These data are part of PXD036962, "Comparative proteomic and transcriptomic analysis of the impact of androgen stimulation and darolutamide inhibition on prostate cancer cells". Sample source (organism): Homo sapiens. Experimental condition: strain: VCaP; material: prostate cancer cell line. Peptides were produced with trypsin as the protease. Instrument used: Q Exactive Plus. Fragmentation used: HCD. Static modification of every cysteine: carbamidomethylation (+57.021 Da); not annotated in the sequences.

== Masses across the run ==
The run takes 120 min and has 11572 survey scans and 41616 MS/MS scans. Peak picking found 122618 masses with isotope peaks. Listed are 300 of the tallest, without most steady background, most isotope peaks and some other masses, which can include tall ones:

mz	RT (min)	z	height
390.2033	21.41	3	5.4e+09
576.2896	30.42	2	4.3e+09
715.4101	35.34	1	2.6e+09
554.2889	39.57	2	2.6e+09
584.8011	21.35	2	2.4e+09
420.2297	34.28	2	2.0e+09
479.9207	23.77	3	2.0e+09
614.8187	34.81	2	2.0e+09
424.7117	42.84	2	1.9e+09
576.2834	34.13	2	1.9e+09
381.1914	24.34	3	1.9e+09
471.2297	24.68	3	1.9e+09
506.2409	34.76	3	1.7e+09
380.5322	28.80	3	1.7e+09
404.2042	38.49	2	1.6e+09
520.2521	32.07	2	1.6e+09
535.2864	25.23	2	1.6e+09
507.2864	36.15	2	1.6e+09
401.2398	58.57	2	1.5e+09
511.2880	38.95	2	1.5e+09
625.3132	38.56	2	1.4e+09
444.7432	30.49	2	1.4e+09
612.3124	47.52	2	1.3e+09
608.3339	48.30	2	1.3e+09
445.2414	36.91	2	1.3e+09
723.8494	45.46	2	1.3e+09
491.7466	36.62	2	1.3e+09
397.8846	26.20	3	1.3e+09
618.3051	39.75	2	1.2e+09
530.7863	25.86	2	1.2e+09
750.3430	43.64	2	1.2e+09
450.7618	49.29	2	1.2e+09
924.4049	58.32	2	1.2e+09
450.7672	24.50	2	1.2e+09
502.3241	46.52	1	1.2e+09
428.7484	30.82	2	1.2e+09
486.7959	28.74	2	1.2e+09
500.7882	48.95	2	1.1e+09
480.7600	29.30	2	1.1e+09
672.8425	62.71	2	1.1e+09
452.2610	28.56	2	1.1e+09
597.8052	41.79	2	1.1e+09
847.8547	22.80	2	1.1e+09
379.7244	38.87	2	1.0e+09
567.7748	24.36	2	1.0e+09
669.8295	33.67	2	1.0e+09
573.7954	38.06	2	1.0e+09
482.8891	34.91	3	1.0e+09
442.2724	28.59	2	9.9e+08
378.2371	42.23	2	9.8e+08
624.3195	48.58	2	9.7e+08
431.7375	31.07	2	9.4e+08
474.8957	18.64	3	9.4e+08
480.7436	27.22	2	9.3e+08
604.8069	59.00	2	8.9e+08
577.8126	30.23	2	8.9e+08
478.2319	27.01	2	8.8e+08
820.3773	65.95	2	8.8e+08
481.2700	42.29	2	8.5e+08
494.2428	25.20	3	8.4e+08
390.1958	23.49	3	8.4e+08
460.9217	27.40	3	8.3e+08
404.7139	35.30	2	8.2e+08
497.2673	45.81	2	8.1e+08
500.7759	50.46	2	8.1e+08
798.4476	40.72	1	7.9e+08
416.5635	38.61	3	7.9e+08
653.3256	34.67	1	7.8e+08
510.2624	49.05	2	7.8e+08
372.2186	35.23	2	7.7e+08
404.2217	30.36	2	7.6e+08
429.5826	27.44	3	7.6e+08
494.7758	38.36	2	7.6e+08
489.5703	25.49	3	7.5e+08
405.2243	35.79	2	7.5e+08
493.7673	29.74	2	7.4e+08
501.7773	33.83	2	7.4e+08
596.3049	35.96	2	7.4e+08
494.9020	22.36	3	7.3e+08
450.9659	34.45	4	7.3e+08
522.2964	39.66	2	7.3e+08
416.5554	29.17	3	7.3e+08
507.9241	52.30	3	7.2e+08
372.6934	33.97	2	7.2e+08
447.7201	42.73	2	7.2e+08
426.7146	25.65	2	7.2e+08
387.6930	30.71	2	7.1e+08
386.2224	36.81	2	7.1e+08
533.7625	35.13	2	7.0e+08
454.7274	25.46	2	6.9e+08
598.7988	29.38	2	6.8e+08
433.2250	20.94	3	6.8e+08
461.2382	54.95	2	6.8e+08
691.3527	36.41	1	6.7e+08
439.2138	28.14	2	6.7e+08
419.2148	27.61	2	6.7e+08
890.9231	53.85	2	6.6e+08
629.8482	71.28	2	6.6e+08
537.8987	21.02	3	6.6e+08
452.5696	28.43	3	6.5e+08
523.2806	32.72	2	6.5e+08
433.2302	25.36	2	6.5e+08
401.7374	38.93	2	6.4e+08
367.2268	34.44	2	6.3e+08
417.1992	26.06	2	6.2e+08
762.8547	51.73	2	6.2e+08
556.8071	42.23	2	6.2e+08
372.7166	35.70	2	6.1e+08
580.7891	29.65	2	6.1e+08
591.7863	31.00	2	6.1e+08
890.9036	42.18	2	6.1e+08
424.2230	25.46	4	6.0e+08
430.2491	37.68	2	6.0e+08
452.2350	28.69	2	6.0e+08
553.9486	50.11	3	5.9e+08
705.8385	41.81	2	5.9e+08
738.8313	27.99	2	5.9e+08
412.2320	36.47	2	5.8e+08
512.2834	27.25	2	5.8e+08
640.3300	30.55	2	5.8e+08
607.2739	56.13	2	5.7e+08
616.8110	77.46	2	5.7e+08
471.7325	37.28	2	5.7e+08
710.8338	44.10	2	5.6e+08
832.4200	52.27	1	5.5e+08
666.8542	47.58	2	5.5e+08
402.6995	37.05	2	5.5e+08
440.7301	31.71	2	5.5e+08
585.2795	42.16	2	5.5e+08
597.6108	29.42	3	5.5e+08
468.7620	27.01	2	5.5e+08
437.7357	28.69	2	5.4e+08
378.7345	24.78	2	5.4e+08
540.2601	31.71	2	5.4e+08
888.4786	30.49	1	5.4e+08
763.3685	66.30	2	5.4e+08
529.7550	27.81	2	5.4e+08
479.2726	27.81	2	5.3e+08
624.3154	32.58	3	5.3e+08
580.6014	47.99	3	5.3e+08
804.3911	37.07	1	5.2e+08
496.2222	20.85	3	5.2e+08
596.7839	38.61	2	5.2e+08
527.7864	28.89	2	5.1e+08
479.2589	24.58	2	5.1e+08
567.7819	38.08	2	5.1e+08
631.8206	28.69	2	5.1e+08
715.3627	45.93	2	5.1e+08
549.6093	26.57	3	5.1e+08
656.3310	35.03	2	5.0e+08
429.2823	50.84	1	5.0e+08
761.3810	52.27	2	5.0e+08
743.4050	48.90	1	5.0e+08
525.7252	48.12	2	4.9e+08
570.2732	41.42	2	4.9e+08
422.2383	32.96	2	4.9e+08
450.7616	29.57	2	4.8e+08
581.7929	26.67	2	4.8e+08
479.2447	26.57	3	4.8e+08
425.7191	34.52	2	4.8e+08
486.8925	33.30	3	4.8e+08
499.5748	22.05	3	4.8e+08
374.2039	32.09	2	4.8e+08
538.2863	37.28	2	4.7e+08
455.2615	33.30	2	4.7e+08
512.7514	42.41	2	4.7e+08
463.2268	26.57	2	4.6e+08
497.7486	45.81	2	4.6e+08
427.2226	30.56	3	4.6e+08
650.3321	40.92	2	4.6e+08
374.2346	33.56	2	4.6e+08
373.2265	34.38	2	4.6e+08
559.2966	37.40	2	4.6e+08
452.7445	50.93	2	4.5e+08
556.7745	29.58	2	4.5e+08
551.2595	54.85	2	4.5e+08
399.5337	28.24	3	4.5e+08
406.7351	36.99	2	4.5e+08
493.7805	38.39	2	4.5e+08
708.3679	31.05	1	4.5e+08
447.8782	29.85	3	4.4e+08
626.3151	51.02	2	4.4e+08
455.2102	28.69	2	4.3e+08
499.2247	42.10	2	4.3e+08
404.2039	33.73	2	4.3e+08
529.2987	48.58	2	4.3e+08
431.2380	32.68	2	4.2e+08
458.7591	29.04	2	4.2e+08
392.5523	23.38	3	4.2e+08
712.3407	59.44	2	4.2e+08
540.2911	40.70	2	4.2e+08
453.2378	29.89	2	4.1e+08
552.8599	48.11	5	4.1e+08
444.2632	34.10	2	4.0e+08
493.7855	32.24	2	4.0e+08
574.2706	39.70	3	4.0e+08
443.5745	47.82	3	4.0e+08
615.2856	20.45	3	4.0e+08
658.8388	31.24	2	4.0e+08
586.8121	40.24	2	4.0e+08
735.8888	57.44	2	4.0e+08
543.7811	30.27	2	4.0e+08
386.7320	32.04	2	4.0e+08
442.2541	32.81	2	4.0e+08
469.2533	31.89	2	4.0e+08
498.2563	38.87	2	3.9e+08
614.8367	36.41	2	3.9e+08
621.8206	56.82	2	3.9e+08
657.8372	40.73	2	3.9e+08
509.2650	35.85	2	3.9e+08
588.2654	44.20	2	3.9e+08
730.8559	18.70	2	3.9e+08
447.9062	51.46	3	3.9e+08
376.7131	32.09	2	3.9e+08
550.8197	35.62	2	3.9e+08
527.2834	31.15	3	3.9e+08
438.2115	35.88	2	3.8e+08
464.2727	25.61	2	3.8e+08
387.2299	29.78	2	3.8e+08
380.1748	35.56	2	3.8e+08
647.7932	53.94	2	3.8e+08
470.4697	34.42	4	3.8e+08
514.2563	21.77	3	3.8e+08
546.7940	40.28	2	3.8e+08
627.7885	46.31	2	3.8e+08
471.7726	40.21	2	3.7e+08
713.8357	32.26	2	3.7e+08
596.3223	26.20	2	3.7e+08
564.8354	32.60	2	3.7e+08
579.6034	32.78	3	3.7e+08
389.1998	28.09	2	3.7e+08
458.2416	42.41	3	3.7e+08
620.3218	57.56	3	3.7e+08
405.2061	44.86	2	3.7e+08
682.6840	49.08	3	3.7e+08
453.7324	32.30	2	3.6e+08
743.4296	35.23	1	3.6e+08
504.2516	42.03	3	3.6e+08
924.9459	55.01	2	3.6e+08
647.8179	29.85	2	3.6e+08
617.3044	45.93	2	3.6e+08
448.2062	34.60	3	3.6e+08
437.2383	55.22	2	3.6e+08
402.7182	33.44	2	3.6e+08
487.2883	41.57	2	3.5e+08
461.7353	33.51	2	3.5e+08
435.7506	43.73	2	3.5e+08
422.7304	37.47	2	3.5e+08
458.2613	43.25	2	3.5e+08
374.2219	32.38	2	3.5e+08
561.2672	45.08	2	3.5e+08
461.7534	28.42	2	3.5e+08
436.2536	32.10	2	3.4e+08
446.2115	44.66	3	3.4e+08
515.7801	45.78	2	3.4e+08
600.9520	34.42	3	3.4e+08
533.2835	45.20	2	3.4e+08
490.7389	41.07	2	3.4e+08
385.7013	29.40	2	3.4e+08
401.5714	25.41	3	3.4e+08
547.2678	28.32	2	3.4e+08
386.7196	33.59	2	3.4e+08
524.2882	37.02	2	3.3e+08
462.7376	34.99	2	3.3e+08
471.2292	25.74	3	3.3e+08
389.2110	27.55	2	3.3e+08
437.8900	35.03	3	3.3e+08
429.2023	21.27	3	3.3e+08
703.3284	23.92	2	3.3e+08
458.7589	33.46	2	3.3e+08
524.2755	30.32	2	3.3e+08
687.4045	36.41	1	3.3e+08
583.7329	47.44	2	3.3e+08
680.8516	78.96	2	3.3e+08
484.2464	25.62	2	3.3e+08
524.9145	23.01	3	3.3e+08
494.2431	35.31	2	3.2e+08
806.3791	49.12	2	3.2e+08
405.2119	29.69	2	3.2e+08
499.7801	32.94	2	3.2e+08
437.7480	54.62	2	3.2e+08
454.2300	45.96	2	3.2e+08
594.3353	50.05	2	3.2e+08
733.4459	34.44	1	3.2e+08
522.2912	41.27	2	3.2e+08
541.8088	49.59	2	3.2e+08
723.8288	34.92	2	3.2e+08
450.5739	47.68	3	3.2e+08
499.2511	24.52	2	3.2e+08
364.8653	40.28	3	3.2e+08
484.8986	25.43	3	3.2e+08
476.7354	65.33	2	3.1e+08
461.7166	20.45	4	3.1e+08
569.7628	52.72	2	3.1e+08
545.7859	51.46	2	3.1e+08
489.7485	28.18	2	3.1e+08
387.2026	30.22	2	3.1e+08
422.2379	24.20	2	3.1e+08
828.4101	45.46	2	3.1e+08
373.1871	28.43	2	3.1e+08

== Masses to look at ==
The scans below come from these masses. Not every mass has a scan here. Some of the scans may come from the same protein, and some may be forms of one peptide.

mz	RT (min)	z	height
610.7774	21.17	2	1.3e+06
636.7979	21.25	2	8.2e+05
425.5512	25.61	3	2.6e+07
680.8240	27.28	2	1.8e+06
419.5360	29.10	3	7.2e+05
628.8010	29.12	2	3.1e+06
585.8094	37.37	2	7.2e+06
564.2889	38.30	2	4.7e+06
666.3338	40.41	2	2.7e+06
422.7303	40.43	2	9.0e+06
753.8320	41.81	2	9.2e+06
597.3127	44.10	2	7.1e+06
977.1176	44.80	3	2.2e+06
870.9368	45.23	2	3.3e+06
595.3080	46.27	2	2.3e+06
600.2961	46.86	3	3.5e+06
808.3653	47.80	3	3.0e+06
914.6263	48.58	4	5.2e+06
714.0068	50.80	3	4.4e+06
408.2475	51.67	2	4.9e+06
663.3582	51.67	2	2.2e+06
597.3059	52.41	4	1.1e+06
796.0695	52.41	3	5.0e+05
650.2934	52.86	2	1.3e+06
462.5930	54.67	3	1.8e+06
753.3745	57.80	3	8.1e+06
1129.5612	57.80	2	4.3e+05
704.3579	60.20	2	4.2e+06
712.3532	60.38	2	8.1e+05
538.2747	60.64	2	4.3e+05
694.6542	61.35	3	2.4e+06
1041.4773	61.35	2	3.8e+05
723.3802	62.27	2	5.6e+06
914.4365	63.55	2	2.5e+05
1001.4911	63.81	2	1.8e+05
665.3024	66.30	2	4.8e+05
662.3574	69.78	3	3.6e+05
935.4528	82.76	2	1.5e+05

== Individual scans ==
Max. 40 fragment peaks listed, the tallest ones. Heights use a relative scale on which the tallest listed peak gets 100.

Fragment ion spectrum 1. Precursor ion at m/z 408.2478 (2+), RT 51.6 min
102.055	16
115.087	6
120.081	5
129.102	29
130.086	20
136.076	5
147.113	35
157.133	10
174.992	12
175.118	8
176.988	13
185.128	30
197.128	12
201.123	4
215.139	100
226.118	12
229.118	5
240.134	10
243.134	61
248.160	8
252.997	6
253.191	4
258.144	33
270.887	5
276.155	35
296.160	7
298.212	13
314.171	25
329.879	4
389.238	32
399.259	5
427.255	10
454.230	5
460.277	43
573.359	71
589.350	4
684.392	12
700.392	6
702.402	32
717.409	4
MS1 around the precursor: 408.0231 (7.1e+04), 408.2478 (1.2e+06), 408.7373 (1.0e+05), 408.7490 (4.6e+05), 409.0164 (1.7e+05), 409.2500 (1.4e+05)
Suggested sequence: LEIALEK (95%)
Source protein: Golgin subfamily A member 1 (GOLGA1, Q92805)
What each peak is: 102.055: Imm-E, 129.102: y1-H2O, 130.086: y1-NH3, 147.113: y1, 157.133: internal IA-CO, 185.128: internal IA, 215.139: a2, 243.134: b2, 258.144: y2-H2O, 276.155: y2, 296.160: internal EIA-H2O, 298.212: internal IAL, 314.171: internal EIA, 389.238: y3, 399.259: a4, 427.255: b4, 460.277: y4, 573.359: y5, 684.392: y6-H2O, 702.402: y6

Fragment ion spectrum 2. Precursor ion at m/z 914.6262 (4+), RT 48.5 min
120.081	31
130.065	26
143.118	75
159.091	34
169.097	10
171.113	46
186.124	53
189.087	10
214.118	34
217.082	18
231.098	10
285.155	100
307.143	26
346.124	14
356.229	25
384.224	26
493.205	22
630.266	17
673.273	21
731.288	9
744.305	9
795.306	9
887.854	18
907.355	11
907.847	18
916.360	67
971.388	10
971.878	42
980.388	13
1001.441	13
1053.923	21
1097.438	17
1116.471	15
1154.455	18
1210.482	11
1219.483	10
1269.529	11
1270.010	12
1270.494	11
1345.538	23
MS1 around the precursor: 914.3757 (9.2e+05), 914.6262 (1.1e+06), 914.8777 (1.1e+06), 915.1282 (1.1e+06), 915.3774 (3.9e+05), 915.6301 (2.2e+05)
Suggested sequence: unknown

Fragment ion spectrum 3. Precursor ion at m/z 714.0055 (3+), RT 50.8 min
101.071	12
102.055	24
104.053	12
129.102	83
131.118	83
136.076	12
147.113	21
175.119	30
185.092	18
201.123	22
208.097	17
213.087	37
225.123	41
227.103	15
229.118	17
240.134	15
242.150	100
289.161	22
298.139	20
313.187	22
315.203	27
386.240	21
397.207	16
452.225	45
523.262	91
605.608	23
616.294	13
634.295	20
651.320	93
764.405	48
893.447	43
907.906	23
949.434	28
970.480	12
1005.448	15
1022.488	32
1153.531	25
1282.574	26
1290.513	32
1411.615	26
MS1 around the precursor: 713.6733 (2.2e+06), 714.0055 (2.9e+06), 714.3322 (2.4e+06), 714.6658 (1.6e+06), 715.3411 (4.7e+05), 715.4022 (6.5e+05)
Suggested sequence: LQATGEKEEMEELQAYNR as its M+1 isotope (99%)
Source protein: Adenylate cyclase type 6 (ADCY6, O43306)
What each peak is: 101.071: Imm-Q, 102.055: Imm-E, 104.053: Imm-M, 136.076: Imm-Y, 175.119: y1, 225.123: b2-NH3, 242.150: b2, 289.161: y2, 313.187: b3, 397.207: b4-NH3, 452.225: y3, 523.262: y4, 634.295: y5-NH3, 651.320: y5, 764.405: y6, 893.447: y7, 949.434: y16^2+, 1022.488: y8, 1153.531: y9, 1282.574: y10, 1411.615: y11

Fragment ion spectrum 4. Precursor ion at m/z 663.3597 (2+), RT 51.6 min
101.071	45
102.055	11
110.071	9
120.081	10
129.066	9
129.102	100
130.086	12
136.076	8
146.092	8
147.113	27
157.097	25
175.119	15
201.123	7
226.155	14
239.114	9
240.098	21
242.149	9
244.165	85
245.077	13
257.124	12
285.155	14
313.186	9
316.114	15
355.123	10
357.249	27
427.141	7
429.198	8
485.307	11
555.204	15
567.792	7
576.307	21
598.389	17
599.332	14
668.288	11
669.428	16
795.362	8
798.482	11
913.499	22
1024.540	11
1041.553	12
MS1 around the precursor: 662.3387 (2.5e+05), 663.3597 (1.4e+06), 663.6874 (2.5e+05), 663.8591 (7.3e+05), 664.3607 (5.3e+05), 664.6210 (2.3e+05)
Suggested sequence: GVQQDEALQLPK (99%)
Source protein: 5-taurinomethyluridine-[tRNA] synthase subunit MTO1, mitochondrial (MTO1, Q9Y2Z2)
What each peak is: 101.071: Imm-Q, 102.055: Imm-E, 129.102: a2, 130.086: y1-NH3, 147.113: y1, 157.097: b2, 226.155: y2-H2O, 242.149: internal LQ, 244.165: y2, 245.077: internal DE, 257.124: internal QQ, 285.155: b3, 313.186: internal ALQ, 316.114: internal DEA, 357.249: y3, 429.198: internal DEAL, 485.307: y4, 576.307: y10-H2O^2+, 598.389: y5, 669.428: y6, 913.499: y8, 1041.553: y9

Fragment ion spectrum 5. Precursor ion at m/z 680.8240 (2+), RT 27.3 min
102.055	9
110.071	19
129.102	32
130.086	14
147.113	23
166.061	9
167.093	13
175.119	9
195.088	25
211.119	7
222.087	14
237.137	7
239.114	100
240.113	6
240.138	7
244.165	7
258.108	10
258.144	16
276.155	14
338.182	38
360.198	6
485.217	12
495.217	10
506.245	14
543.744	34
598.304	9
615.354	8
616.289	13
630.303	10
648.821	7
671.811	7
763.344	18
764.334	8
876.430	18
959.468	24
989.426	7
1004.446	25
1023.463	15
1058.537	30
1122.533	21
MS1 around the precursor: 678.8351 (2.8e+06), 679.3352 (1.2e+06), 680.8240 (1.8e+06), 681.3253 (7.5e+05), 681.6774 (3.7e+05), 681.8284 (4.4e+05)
Suggested sequence: THVM[Oxidation]LGAETEEK (99%)
Source protein: WAS protein family homolog 2 (WASH2P, Q6VEQ5) (or a close relative)
What each peak is: 102.055: Imm-E, 110.071: Imm-H, 129.102: y1-H2O, 130.086: y1-NH3, 147.113: y1, 211.119: a2, 239.114: b2, 258.108: internal GAE, 258.144: y2-H2O, 276.155: y2, 338.182: b3, 360.198: internal VM[Oxidation]L, 485.217: b4, 506.245: y4, 598.304: b5, 630.303: y11^2+, 648.821: precursor-CH4SO^2+, 763.344: y7, 876.430: y8, 959.468: y9-CH4SO, 1023.463: y9, 1058.537: y10-CH4SO, 1122.533: y10

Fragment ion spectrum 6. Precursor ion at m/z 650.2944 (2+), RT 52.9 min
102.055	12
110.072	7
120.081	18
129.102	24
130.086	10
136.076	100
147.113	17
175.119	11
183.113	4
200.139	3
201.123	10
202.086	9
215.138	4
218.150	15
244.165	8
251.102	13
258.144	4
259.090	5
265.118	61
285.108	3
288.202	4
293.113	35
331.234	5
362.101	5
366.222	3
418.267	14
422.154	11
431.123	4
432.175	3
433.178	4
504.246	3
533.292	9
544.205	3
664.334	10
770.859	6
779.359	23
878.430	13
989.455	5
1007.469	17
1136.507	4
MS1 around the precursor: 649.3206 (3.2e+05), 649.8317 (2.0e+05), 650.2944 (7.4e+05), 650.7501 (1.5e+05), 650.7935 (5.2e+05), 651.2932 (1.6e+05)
Suggested sequence: YEEVDMDSLAK (99%)
Source protein: 5-taurinomethyluridine-[tRNA] synthase subunit MTO1, mitochondrial (MTO1, Q9Y2Z2)
What each peak is: 102.055: Imm-E, 129.102: y1-H2O, 130.086: y1-NH3, 136.076: Imm-Y, 147.113: y1, 200.139: y2-H2O, 201.123: y2-NH3, 218.150: y2, 258.144: y5-H2O^2+, 259.090: internal EE, 265.118: a2, 293.113: b2, 331.234: y3, 362.101: internal DMD, 418.267: y4, 422.154: b3, 533.292: y5, 664.334: y6, 779.359: y7, 878.430: y8, 989.455: y9-H2O, 1007.469: y9, 1136.507: y10

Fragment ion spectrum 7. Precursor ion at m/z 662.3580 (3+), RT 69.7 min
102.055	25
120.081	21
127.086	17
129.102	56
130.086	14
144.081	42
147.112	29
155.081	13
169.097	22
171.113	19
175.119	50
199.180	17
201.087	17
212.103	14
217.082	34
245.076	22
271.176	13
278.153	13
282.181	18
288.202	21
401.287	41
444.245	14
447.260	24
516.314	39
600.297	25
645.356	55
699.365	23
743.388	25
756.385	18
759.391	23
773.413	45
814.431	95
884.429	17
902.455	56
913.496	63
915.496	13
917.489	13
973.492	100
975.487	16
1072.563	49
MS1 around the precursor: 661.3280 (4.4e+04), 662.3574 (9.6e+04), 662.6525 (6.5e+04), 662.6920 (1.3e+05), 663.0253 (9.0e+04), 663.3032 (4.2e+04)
Suggested sequence: TLKAEEAAVVAEQEDLLR (99%)
Source protein: Golgin subfamily A member 1 (GOLGA1, Q92805)
What each peak is: 102.055: Imm-E, 171.113: internal AV, 175.119: y1, 201.087: internal AE, 217.082: internal ED-CO, 245.076: internal ED, 271.176: y2-NH3, 288.202: y2, 401.287: y3, 516.314: y4, 645.356: y5, 743.388: b7, 756.385: y6-NH3, 773.413: y6, 814.431: b8, 902.455: y7, 913.496: b9, 973.492: y8, 1072.563: y9

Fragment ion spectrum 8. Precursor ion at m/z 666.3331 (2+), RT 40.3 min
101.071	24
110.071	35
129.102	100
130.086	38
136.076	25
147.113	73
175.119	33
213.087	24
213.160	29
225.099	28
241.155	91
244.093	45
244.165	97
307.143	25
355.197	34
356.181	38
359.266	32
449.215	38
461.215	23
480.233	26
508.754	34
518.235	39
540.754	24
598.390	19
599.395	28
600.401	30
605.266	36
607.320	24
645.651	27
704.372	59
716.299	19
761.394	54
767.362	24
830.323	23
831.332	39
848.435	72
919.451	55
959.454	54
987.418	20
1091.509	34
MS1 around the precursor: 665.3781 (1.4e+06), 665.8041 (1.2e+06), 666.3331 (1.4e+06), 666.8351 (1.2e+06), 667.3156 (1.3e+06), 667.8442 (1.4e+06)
Suggested sequence: [Formyl]-LVDQSGPPHEPK (85%)
Source protein: Double-stranded RNA-specific adenosine deaminase (ADAR, P55265)
What each peak is: 101.071: Imm-Q, 110.071: Imm-H, 129.102: y1-H2O, 130.086: y1-NH3, 147.113: y1, 213.160: a2, 241.155: b2, 244.093: internal DQ, 244.165: y2, 355.197: y3-H2O, 356.181: b3, 461.215: internal PPHE, 480.233: b9^2+, 607.320: y5, 704.372: y6, 761.394: y7, 959.454: b9, 1091.509: y10

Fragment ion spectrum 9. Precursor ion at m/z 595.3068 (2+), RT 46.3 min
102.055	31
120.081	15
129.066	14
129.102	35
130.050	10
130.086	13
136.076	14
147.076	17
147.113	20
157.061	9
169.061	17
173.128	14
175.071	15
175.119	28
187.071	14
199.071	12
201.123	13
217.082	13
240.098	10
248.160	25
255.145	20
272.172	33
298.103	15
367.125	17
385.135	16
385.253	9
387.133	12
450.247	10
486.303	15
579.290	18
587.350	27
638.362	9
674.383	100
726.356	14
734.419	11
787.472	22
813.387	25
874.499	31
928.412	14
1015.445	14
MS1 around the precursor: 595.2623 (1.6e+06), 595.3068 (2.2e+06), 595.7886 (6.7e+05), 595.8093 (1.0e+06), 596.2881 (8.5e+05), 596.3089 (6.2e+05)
Suggested sequence: EGESLSTTLPR (99%)
Source protein: Zinc finger protein 827 (ZNF827, Q17R98)
What each peak is: 102.055: a1, 169.061: b2-H2O, 173.128: internal SL-CO, 175.119: y1, 187.071: b2, 199.071: internal ES-H2O, 201.123: internal SL, 217.082: internal ES, 255.145: y2-NH3, 272.172: y2, 298.103: b3-H2O, 385.135: b4-H2O, 385.253: y3, 486.303: y4, 587.350: y5, 674.383: y6, 787.472: y7, 874.499: y8

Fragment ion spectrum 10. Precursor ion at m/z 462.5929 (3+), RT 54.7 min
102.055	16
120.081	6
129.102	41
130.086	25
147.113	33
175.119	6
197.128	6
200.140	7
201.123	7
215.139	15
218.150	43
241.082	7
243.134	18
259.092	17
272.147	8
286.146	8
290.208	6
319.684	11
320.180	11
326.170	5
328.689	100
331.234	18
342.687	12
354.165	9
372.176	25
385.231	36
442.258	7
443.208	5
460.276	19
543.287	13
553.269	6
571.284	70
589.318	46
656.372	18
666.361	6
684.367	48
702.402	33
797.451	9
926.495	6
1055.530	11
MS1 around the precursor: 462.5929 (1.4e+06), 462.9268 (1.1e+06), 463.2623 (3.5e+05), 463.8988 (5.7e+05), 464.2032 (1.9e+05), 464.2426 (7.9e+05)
Suggested sequence: [Formyl]-KREEILEEIAK (80%); or K[Formyl]REEILEEIAK (5%)
The peaks do not settle the modification site.
Source protein: RNA-binding protein 47 (RBM47, A0AV96)
What each peak is (top candidate): 102.055: Imm-E, 129.102: a1, 130.086: y1-NH3, 147.113: y1, 200.140: y2-H2O, 201.123: y2-NH3, 215.139: internal EI-CO, 218.150: y2, 241.082: internal EE-H2O, 243.134: internal EI, 259.092: internal EE, 286.146: b4^2+, 331.234: y3, 342.687: b5^2+, 354.165: internal EEI-H2O, 372.176: internal EEI, 460.276: y4, 543.287: a4, 553.269: b4-H2O, 571.284: b4, 589.318: y5, 656.372: a5, 666.361: b5-H2O, 684.367: b5, 702.402: y6, 797.451: b6, 926.495: b7, 1055.530: b8

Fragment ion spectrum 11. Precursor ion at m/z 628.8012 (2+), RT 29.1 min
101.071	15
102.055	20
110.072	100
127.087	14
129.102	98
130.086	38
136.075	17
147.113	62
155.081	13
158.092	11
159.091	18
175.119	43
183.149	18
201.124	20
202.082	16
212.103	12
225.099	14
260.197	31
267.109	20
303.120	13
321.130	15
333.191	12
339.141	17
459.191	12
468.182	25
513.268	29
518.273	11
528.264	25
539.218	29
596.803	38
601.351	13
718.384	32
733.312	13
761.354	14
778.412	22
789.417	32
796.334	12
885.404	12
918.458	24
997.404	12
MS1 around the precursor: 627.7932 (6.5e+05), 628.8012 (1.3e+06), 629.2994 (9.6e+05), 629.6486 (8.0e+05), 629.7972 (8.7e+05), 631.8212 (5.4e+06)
Suggested sequence: NSHEAPMTEIK (99%)
Source protein: Zinc finger protein 813 (ZNF813, Q6ZN06) (or a close relative)
What each peak is: 102.055: Imm-E, 110.072: Imm-H, 129.102: y1-H2O, 130.086: y1-NH3, 147.113: y1, 202.082: b2, 225.099: internal SH, 260.197: y2, 267.109: internal HE, 321.130: b3-H2O, 339.141: b3, 459.191: internal PMTE, 468.182: b4, 528.264: y9^2+, 539.218: b5, 718.384: y6, 789.417: y7, 918.458: y8, 997.404: b9

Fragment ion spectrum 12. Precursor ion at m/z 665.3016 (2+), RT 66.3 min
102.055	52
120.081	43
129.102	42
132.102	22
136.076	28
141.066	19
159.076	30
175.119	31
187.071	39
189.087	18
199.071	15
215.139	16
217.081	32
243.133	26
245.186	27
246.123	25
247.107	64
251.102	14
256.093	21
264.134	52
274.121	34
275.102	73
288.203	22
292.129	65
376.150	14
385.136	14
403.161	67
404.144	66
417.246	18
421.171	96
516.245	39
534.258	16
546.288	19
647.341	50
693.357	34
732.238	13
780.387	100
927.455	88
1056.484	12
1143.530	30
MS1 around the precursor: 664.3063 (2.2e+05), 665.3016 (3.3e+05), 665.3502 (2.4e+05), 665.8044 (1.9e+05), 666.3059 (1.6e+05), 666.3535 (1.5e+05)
Suggested sequence: GESEFSFEELR (99%)
Source protein: Mitotic checkpoint serine/threonine-protein kinase BUB1 (BUB1, O43683)
What each peak is: 102.055: Imm-E, 120.081: Imm-F, 159.076: a2, 175.119: y1, 187.071: b2, 256.093: b3-H2O, 288.203: y2, 385.136: b4-H2O, 417.246: y3, 546.288: y4, 693.357: y5, 780.387: y6, 927.455: y7, 1143.530: y9

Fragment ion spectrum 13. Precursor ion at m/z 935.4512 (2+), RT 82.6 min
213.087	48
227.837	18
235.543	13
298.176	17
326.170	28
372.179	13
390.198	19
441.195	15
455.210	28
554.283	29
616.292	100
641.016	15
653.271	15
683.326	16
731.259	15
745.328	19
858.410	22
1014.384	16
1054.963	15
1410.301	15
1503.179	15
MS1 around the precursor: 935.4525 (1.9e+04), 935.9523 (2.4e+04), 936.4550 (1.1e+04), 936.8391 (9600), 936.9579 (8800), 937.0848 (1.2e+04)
Suggested sequence: [Formyl]-VTPDIEESLLEPENEK (90%)
Source protein: Scaffold attachment factor B2 (SAFB2, Q14151)
What each peak is: 213.087: internal PD, 298.176: a3, 326.170: b3, 390.198: y3, 441.195: b4, 455.210: internal PDIE, 554.283: b5, 616.292: y5, 683.326: b6, 745.328: y6, 858.410: y7

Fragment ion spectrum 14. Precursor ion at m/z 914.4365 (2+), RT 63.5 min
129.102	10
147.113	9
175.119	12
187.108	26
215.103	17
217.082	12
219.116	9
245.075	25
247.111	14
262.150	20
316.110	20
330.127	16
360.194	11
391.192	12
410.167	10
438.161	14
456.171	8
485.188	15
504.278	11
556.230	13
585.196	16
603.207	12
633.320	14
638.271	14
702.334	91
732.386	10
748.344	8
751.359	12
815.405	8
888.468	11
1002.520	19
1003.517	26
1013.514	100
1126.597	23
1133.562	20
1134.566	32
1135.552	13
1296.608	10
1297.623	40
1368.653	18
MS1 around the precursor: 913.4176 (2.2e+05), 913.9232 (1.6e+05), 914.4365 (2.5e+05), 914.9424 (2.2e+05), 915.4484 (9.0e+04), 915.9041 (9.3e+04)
Suggested sequence: D[Dehydrated]GDSVM[Oxidation]VLPTIPEEEAK (15%); or DGD[Dehydrated]SVM[Oxidation]VLPTIPEEEAK (15%); or DGDS[Dehydrated]VM[Oxidation]VLPTIPEEEAK (5%)
The peaks do not settle the modification site.
Source protein: Peroxiredoxin-6 (PRDX6, P30041), if the peptide is right
What each peak is (top candidate): 129.102: y1-H2O, 147.113: y1, 330.127: internal EEA, 360.194: internal M[Oxidation]VL, 438.161: b5-H2O, 456.171: b5, 485.188: internal PEEE, 585.196: b6-H2O, 603.207: b6, 702.334: y6, 751.359: b8-CH4SO, 1013.514: y9, 1126.597: y10

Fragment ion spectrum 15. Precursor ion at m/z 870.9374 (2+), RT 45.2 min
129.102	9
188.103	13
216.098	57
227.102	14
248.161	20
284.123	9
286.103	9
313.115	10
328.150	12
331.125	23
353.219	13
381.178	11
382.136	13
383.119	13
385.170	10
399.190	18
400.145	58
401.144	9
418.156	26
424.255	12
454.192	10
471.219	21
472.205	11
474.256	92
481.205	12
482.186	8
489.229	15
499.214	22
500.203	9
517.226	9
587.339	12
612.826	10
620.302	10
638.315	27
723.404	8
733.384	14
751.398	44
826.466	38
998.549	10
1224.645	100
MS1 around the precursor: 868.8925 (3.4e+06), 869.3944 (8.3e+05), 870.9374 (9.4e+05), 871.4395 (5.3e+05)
Suggested sequence: NTN[Deamidated]SVPETAPAAIPETK (98%)
Source protein: Double-stranded RNA-specific adenosine deaminase (ADAR, P55265)
What each peak is: 129.102: y1-H2O, 188.103: a2, 216.098: b2, 227.102: internal PE, 248.161: y2, 313.115: b3-H2O, 328.150: internal PET, 331.125: b3, 353.219: internal PAAI, 399.190: internal N[Deamidated]SVP, 400.145: b4-H2O, 418.156: b4, 474.256: y4, 489.229: a5, 499.214: b5-H2O, 500.203: b5-NH3, 517.226: b5, 587.339: y5, 612.826: y12^2+, 826.466: y8, 998.549: y10, 1224.645: y12

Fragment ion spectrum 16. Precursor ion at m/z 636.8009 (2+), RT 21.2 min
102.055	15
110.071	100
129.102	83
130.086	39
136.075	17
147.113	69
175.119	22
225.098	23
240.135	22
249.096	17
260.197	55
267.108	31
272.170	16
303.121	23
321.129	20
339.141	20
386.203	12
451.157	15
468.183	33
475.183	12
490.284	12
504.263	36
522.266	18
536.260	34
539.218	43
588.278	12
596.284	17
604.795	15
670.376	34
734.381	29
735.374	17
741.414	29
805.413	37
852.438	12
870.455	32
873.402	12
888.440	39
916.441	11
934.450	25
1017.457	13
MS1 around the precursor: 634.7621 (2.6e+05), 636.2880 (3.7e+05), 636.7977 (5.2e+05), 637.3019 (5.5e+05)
Relative to scan 11, the neutral mass is about 16.00 Da heavier. Shared peaks include scan 11's b3, b4, b5, y1 and y2. Shifted by that mass, divided by the ion's charge: that scan's y6 to 734.381, y7 to 805.413, y8 to 934.450, y9^2+ to 536.260.
Suggested sequence: NSHEAPM[Oxidation]TEIK (99%)
Source protein: Zinc finger protein 813 (ZNF813, Q6ZN06) (or a close relative)
What each peak is: 102.055: Imm-E, 110.071: Imm-H, 129.102: y1-H2O, 130.086: y1-NH3, 147.113: y1, 225.098: internal SH, 249.096: internal HE-H2O, 260.197: y2, 267.108: internal HE, 321.129: b3-H2O, 339.141: b3, 451.157: b4-NH3, 468.183: b4, 475.183: internal PM[Oxidation]TE, 490.284: y4, 504.263: y9-CH4SO^2+, 536.260: y9^2+, 539.218: b5, 604.795: precursor-CH4SO^2+, 670.376: y6-CH4SO, 734.381: y6, 741.414: y7-CH4SO, 805.413: y7, 870.455: y8-CH4SO, 916.441: y8-H2O, 934.450: y8

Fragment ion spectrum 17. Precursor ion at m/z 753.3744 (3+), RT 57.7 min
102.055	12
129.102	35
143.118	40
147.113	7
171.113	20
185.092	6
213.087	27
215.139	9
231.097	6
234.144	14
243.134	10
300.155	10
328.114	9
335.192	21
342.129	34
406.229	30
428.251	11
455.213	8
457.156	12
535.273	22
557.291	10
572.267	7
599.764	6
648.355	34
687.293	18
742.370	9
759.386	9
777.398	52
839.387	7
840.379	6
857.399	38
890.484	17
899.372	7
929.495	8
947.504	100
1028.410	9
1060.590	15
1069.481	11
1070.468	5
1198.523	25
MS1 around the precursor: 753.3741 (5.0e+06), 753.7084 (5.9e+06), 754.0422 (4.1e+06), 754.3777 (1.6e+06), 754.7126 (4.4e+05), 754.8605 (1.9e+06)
Suggested sequence: AVKEEGQDPDEIGIELEATSK (99%)
Source protein: Scaffold attachment factor B2 (SAFB2, Q14151)
What each peak is: 102.055: Imm-E, 129.102: y1-H2O, 143.118: a2, 147.113: y1, 171.113: b2, 185.092: internal DP-CO, 213.087: internal DP, 215.139: internal EI-CO, 234.144: y2, 243.134: internal EI, 300.155: internal EIG, 328.114: internal DPD, 335.192: y3, 342.129: internal PDE, 406.229: y4, 428.251: b4, 455.213: internal PDEI, 457.156: internal DPDE, 535.273: y5, 557.291: b5, 599.764: b11^2+, 648.355: y6, 742.370: b7, 759.386: y7-H2O, 777.398: y7, 839.387: b8-H2O, 840.379: b8-NH3, 857.399: b8, 890.484: y8, 929.495: y9-H2O, 947.504: y9, 1060.590: y10, 1069.481: b10, 1198.523: b11

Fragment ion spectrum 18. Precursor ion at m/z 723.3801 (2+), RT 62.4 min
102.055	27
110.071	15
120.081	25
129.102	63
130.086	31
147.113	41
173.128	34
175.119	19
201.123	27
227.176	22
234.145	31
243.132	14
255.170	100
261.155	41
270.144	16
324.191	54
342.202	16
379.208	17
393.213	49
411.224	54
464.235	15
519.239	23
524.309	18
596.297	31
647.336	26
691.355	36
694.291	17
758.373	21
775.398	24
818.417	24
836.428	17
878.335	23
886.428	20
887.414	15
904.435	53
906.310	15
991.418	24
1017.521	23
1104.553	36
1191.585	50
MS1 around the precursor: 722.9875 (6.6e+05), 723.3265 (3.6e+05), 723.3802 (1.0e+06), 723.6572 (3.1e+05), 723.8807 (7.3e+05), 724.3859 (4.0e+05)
Suggested sequence: [Formyl]-IISSIEQKEENK (90%)
Source protein: 14-3-3 protein epsilon (YWHAE, P62258)
What each peak is: 102.055: Imm-E, 129.102: y1-H2O, 130.086: y1-NH3, 147.113: y1, 173.128: internal IS-CO, 201.123: internal IS, 227.176: a2, 243.132: internal IE, 255.170: b2, 261.155: y2, 324.191: b3-H2O, 342.202: b3, 411.224: b4-H2O, 519.239: y4, 524.309: b5-H2O, 596.297: y10^2+, 647.336: y5, 758.373: y6-NH3, 775.398: y6, 886.428: y7-H2O, 887.414: y7-NH3, 904.435: y7, 1017.521: y8, 1104.553: y9, 1191.585: y10

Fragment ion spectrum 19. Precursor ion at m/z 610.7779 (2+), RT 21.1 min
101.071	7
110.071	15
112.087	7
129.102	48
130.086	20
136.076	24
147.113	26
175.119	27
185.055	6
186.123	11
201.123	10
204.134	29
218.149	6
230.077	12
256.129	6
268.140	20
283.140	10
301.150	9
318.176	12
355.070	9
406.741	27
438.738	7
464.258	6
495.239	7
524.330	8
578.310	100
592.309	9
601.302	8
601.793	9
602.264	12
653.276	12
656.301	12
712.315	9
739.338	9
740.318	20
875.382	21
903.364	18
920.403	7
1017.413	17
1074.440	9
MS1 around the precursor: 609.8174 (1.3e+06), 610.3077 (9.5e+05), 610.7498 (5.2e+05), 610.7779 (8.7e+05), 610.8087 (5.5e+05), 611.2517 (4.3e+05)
Suggested sequence: [Gln->pyro-Glu]-QRPCQSYNGK (99%)
Source protein: Tetraspanin-8 (TSPAN8, P19075)
What each peak is: 101.071: Imm-Q, 112.087: Imm-R-NH3, 129.102: y1-H2O, 130.086: y1-NH3, 136.076: Imm-Y, 147.113: y1, 186.123: y2-H2O, 204.134: y2, 268.140: b2, 301.150: y3-NH3, 318.176: y3, 602.264: precursor-NH3^2+, 653.276: b5, 712.315: a6, 740.318: b6, 1017.413: b8, 1074.440: b9

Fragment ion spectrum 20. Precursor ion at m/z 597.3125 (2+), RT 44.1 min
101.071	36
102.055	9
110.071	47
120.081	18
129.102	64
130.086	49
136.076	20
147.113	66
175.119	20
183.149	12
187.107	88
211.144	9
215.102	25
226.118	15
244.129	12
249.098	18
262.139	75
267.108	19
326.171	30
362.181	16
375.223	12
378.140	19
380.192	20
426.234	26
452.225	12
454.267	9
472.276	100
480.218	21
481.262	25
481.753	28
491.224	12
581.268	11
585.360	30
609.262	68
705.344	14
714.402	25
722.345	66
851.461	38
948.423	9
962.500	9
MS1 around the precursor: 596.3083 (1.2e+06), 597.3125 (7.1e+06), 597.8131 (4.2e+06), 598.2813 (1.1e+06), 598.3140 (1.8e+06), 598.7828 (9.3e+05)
Suggested sequence: DVQHELPLDK (99%)
Source protein: Complex I intermediate-associated protein 30, mitochondrial (NDUFAF1, Q9Y375)
What each peak is: 101.071: Imm-Q, 102.055: Imm-E, 110.071: Imm-H, 129.102: y1-H2O, 130.086: y1-NH3, 147.113: y1, 183.149: internal LP-CO, 187.107: a2, 211.144: internal LP, 215.102: b2, 244.129: y2-H2O, 249.098: internal HE-H2O, 262.139: y2, 267.108: internal HE, 326.171: internal PLD, 362.181: internal HEL-H2O, 375.223: y3, 380.192: internal HEL, 426.234: y7^2+, 452.225: a4, 454.267: y4-H2O, 472.276: y4, 480.218: b4, 481.262: y8-H2O^2+, 481.753: y8-NH3^2+, 581.268: a5, 585.360: y5, 609.262: b5, 714.402: y6, 722.345: b6, 851.461: y7, 962.500: y8-NH3

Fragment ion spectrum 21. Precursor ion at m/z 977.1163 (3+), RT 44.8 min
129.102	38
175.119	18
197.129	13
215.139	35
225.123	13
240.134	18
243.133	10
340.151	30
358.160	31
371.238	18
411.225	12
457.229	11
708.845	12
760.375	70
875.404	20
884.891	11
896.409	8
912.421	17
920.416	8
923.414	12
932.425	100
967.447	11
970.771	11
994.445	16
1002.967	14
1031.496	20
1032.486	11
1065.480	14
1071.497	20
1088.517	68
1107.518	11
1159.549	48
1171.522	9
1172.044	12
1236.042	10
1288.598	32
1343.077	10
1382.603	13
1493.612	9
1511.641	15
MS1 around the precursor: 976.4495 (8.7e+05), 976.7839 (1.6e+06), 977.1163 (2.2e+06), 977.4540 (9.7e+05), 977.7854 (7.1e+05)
Suggested sequence: ELDVEEAHAASTEEKEAGVGN[Deamidated]GTCAPVR as its M+2 isotope (90%)
Source protein: m7GpppX diphosphatase (DCPS, Q96C86)
What each peak is: 175.119: y1, 197.129: internal PV, 215.139: a2, 225.123: b2-H2O, 243.133: b2, 340.151: b3-H2O, 358.160: b3, 371.238: y3, 457.229: b4, 708.845: y14^2+, 760.375: y7, 875.404: y8, 884.891: b16^2+, 920.416: b17^2+, 923.414: b8, 932.425: y9, 967.447: y19^2+, 970.771: precursor-NH3^3+, 994.445: b9, 1002.967: y20^2+, 1031.496: y10, 1065.480: b10, 1071.497: y21^2+, 1088.517: y11, 1159.549: y12, 1171.522: y23^2+, 1236.042: y24^2+, 1288.598: y13, 1382.603: b13, 1511.641: b14

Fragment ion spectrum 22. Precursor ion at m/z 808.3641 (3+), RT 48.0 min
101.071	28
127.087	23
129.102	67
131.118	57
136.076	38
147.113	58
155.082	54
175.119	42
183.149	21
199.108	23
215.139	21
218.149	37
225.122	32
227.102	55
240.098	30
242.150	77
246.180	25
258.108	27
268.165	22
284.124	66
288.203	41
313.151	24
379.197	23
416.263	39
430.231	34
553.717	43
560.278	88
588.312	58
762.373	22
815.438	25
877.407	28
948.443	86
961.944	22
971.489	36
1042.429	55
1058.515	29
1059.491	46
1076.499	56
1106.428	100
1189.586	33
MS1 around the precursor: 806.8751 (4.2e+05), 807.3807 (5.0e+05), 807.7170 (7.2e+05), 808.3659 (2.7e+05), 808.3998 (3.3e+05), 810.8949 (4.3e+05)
Suggested sequence: no confident match

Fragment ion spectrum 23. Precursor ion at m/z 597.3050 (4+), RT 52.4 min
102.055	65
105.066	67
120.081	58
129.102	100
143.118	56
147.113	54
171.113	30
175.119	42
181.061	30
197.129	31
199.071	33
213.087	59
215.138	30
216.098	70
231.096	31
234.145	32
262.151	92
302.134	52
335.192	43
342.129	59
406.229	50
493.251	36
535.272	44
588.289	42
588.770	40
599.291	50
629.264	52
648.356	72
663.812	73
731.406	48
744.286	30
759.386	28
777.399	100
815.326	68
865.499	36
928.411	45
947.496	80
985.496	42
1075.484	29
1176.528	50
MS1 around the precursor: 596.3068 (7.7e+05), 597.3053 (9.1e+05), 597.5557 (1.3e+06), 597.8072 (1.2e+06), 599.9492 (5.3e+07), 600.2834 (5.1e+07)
Against scan 17, this peptide measures about 128.09 Da heavier. Shared peaks include that scan's y1, y2, y3, y4, y5, y6, y7 and y9. Shifted by that mass, divided by the ion's charge: scan 17's b8 to 985.496 (b9 here), b11^2+ to 663.812 (b12^2+ here).
Suggested sequence: KAVKEEGQDPDEIGIELEATSK (99%)
Source protein: Scaffold attachment factor B2 (SAFB2, Q14151)
What each peak is: 102.055: Imm-E, 129.102: y1-H2O, 147.113: y1, 234.145: y2, 302.134: internal EAT, 335.192: y3, 342.129: internal PDE, 406.229: y4, 493.251: b9^2+, 535.272: y5, 599.291: b11^2+, 648.356: y6, 663.812: b12^2+, 759.386: y7-H2O, 777.399: y7, 947.496: y9, 985.496: b9

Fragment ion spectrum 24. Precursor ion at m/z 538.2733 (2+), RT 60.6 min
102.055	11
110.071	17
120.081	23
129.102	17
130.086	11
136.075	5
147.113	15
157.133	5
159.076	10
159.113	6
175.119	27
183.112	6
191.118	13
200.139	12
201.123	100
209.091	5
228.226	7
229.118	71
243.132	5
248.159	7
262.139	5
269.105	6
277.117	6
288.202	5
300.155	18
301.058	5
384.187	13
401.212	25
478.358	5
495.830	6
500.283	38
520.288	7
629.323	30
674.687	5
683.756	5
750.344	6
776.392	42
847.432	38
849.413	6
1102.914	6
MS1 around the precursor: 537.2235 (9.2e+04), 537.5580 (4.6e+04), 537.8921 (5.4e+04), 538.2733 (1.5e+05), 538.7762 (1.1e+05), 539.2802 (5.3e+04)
Suggested sequence: DLAFEVPER (99%)
Source protein: KAT8 regulatory NSL complex subunit 3 (KANSL3, Q9P2N6)
What each peak is: 102.055: Imm-E, 120.081: Imm-F, 175.119: y1, 201.123: a2, 229.118: b2, 277.117: internal FE, 300.155: b3, 384.187: y3-NH3, 401.212: y3, 500.283: y4, 629.323: y5, 776.392: y6, 847.432: y7

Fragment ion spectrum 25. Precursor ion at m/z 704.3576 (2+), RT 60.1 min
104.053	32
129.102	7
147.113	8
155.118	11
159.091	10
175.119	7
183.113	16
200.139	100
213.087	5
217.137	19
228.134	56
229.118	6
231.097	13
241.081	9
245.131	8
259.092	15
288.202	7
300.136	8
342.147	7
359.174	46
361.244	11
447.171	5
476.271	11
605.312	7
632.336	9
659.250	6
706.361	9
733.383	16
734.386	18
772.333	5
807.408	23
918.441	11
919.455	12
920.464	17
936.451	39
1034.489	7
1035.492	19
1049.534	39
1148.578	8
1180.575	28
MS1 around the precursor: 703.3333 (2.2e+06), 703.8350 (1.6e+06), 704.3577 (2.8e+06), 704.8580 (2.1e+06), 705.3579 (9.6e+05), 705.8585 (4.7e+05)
Suggested sequence: NLMIETTEDTIK (99%)
Source protein: RNA-binding protein 47 (RBM47, A0AV96)
What each peak is: 104.053: Imm-M, 129.102: y1-H2O, 147.113: y1, 200.139: a2, 213.087: internal ET-H2O, 217.137: internal LM-CO, 228.134: b2, 231.097: internal ET, 245.131: internal LM, 342.147: b3-NH3, 359.174: b3, 361.244: y3, 447.171: internal TTED, 476.271: y4, 605.312: y5, 706.361: y6, 807.408: y7, 918.441: y8-H2O, 936.451: y8, 1049.534: y9, 1180.575: y10

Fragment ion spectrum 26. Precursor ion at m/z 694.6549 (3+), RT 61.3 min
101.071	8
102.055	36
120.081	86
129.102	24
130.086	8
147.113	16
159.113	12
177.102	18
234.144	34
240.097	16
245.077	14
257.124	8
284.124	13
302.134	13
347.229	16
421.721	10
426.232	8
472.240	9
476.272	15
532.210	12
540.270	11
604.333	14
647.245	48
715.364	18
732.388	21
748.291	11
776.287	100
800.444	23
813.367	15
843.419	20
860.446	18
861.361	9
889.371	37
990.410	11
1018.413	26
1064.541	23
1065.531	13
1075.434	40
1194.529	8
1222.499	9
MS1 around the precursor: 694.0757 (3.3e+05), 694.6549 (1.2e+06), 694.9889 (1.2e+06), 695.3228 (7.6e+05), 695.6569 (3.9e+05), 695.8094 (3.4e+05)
Suggested sequence: RDEMDELEGFQQQELSK (99%)
Source protein: Golgin subfamily A member 1 (GOLGA1, Q92805)
What each peak is: 101.071: Imm-Q, 102.055: Imm-E, 120.081: Imm-F, 129.102: y1-H2O, 130.086: y1-NH3, 147.113: y1, 234.144: y2, 245.077: internal DE, 257.124: internal QQ, 347.229: y3, 421.721: y7-H2O^2+, 476.272: y4, 604.333: y5, 647.245: b5, 715.364: y6-NH3, 732.388: y6, 748.291: a6, 776.287: b6, 843.419: y7-NH3, 860.446: y7, 889.371: b7, 1018.413: b8, 1064.541: y9, 1075.434: b9, 1222.499: b10

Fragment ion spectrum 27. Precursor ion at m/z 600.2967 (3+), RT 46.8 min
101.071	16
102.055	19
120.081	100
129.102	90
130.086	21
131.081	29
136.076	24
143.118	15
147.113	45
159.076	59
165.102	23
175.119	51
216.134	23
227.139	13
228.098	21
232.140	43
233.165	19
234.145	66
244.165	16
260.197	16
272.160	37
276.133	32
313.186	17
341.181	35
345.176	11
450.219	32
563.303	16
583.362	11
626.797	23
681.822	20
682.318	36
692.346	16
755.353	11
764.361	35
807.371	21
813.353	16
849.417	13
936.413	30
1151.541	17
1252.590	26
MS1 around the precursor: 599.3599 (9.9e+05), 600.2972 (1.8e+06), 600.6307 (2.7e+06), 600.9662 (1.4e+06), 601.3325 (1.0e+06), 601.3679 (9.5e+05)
Suggested sequence: TGLFQTSKEDELSESK (99%)
Source protein: Synaptotagmin-like protein 2 (SYTL2, Q9HCH5)
What each peak is: 101.071: Imm-Q, 102.055: Imm-E, 120.081: Imm-F, 129.102: y1-H2O, 130.086: y1-NH3, 131.081: a2, 147.113: y1, 159.076: b2, 216.134: y2-H2O, 234.145: y2, 244.165: a3, 272.160: b3, 276.133: internal FQ, 345.176: y3-H2O, 450.219: y4, 563.303: y5, 626.797: y11^2+, 681.822: y12-H2O^2+, 682.318: y12-NH3^2+, 692.346: y6, 755.353: y13-H2O^2+, 764.361: y13^2+, 807.371: y7, 849.417: y15^2+, 936.413: y8, 1151.541: y10, 1252.590: y11

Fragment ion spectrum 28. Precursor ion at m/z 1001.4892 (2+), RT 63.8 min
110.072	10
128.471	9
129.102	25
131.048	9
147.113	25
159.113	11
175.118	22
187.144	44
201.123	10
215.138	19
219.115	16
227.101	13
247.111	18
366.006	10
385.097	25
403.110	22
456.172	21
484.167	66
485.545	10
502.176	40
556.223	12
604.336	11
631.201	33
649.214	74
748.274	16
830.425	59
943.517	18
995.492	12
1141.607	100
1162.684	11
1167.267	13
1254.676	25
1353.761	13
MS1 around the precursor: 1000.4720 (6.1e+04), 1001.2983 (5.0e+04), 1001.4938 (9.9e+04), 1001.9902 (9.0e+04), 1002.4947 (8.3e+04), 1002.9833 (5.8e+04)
Suggested sequence: [Formyl]-DGDSVM[Oxidation]VLPTIPEEEAKK (90%)
Source protein: Peroxiredoxin-6 (PRDX6, P30041)
What each peak is: 129.102: y1-H2O, 147.113: y1, 187.144: internal TI-CO, 215.138: internal TI, 219.115: internal VM[Oxidation]-CO, 227.101: internal PE, 247.111: internal VM[Oxidation], 385.097: b4-H2O, 403.110: b4, 484.167: b5-H2O, 502.176: b5, 556.223: internal PEEEA, 604.336: y5, 631.201: b6-H2O, 649.214: b6, 748.274: b7, 830.425: y7, 943.517: y8, 1141.607: y10, 1254.676: y11, 1353.761: y12

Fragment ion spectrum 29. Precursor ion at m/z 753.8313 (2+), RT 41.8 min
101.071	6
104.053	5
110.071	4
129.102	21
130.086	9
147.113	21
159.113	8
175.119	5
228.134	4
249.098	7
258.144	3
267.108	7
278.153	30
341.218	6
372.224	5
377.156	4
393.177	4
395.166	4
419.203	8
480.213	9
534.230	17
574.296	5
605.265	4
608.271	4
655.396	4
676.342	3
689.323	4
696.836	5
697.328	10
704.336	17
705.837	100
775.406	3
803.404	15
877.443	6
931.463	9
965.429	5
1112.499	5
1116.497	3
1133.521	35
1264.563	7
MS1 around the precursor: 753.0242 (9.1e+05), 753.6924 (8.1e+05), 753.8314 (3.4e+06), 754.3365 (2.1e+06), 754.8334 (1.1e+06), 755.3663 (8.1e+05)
Suggested sequence: EHQFFEDGDVQR (90%)
Source protein: Zinc finger protein 511 (ZNF511, Q8NB15)
What each peak is: 101.071: Imm-Q, 110.071: Imm-H, 175.119: y1, 249.098: b2-H2O, 267.108: b2, 377.156: b3-H2O, 395.166: b3, 574.296: y5, 689.323: y6, 965.429: y8, 1112.499: y9

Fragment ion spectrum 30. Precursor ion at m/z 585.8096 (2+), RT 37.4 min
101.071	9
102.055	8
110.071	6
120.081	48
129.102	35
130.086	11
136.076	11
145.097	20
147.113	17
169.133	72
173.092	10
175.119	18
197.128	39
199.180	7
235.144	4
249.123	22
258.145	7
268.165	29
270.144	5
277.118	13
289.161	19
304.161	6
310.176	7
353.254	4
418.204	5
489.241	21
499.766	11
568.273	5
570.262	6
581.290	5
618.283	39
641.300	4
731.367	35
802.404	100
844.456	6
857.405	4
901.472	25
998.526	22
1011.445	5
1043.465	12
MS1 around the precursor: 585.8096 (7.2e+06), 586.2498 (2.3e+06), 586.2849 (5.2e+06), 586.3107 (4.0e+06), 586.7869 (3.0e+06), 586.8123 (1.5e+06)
Suggested sequence: TAPVALEAENR (99%)
Source protein: Synaptotagmin-like protein 2 (SYTL2, Q9HCH5)
What each peak is: 102.055: Imm-E, 145.097: a2, 169.133: internal PV-CO, 173.092: b2, 175.119: y1, 197.128: internal PV, 268.165: internal APV, 270.144: b3, 289.161: y2, 418.204: y3, 489.241: y4, 499.766: y9^2+, 618.283: y5, 731.367: y6, 802.404: y7, 901.472: y8, 998.526: y9

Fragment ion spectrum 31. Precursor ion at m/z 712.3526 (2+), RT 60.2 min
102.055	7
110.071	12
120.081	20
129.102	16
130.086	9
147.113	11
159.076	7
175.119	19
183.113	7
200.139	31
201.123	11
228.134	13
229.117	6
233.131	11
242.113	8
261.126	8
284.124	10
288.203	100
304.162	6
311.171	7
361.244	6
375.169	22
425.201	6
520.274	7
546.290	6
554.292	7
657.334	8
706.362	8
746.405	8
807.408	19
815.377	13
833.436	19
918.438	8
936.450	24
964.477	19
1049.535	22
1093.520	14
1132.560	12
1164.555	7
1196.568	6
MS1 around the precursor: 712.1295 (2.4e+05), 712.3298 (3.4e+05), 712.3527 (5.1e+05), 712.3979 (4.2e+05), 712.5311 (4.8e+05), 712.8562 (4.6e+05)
Against scan 25, the neutral mass is about 15.99 Da heavier. Recurring here: scan 25's b2, y1, y3, y6, y7, y8 and y9. Shifted by that mass: scan 25's b3 to 375.169, y10 to 1196.568.
Suggested sequence: NLM[Oxidation]IETTEDTIK (99%)
Source protein: RNA-binding protein 47 (RBM47, A0AV96)
What each peak is: 102.055: Imm-E, 129.102: y1-H2O, 130.086: y1-NH3, 147.113: y1, 200.139: a2, 228.134: b2, 311.171: b3-CH4SO, 361.244: y3, 375.169: b3, 706.362: y6, 807.408: y7, 918.438: y8-H2O, 936.450: y8, 1049.535: y9, 1196.568: y10

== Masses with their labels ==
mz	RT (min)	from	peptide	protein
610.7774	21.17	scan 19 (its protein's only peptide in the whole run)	[Gln->pyro-Glu]-QRPCQSYNGK	TSPAN8 (rests on one peptide)
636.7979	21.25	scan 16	NSHEAPM[Oxidation]TEIK	ZNF813 (or a close relative)
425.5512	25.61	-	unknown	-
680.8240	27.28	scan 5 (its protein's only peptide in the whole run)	THVM[Oxidation]LGAETEEK	WASH2P (or a close relative) (rests on one peptide)
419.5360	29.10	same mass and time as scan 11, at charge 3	NSHEAPMTEIK	ZNF813 (or a close relative)
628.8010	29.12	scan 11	NSHEAPMTEIK	ZNF813 (or a close relative)
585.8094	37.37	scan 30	TAPVALEAENR	SYTL2
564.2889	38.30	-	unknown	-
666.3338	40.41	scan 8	[Formyl]-LVDQSGPPHEPK	ADAR
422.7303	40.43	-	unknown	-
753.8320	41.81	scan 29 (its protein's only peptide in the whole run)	EHQFFEDGDVQR	ZNF511 (rests on one peptide)
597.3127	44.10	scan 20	DVQHELPLDK	NDUFAF1
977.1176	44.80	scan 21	ELDVEEAHAASTEEKEAGVGN[Deamidated]GTCAPVR as its M+2 isotope	DCPS
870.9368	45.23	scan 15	NTN[Deamidated]SVPETAPAAIPETK	ADAR
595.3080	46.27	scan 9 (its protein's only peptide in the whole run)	EGESLSTTLPR	ZNF827 (rests on one peptide)
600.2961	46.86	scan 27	TGLFQTSKEDELSESK	SYTL2
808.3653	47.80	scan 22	unknown	-
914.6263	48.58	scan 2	unknown	-
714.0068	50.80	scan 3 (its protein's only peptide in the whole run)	LQATGEKEEMEELQAYNR as its M+1 isotope	ADCY6 (rests on one peptide)
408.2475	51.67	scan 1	LEIALEK	GOLGA1
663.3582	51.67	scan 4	GVQQDEALQLPK	MTO1
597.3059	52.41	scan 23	KAVKEEGQDPDEIGIELEATSK	SAFB2
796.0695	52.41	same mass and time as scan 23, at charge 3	KAVKEEGQDPDEIGIELEATSK	SAFB2
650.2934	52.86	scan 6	YEEVDMDSLAK	MTO1
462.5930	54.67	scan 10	[Formyl]-KREEILEEIAK (site uncertain)	RBM47
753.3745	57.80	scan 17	AVKEEGQDPDEIGIELEATSK	SAFB2
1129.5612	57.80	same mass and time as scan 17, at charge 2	AVKEEGQDPDEIGIELEATSK	SAFB2
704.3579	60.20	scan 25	NLMIETTEDTIK	RBM47
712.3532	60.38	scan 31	NLM[Oxidation]IETTEDTIK	RBM47
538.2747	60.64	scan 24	DLAFEVPER	KANSL3
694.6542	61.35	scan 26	RDEMDELEGFQQQELSK	GOLGA1
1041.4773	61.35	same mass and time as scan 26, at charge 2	RDEMDELEGFQQQELSK	GOLGA1
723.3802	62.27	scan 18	[Formyl]-IISSIEQKEENK	YWHAE
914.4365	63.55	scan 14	D[Dehydrated]GDSVM[Oxidation]VLPTIPEEEAK (only a guess)	PRDX6, if the peptide is right
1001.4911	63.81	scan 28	[Formyl]-DGDSVM[Oxidation]VLPTIPEEEAKK	PRDX6
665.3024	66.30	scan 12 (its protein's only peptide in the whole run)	GESEFSFEELR	BUB1 (rests on one peptide)
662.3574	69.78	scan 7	TLKAEEAAVVAEQEDLLR	GOLGA1
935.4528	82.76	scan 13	[Formyl]-VTPDIEESLLEPENEK	SAFB2

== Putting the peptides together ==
- Scans 1, 7 and 26: 3 peptides of Golgin subfamily A member 1 (GOLGA1, Q92805). These scans cover residues 91-97, 167-183 and 554-571 of its 767 residues.
- Scans 4 and 6: 2 peptides of 5-taurinomethyluridine-[tRNA] synthase subunit MTO1, mitochondrial (MTO1, Q9Y2Z2). These scans cover residues 578-588 and 626-637 of its 717 residues.
- Scans 8 and 15: 2 peptides of Double-stranded RNA-specific adenosine deaminase (ADAR, P55265). These scans cover residues 368-384 and 746-757 of its 1226 residues.
- Scans 10, 25 and 31: 2 peptides of RNA-binding protein 47 (RBM47, A0AV96). These scans cover residues 163-173 and 252-263 of its 593 residues.
- Scans 13, 17 and 23: 3 peptides of Scaffold attachment factor B2 (SAFB2, Q14151). These scans cover residues 62-83 and 200-215 of its 953 residues.
- Scans 27 and 30: 2 peptides of Synaptotagmin-like protein 2 (SYTL2, Q9HCH5). These scans cover residues 186-201 and 759-769 of its 934 residues.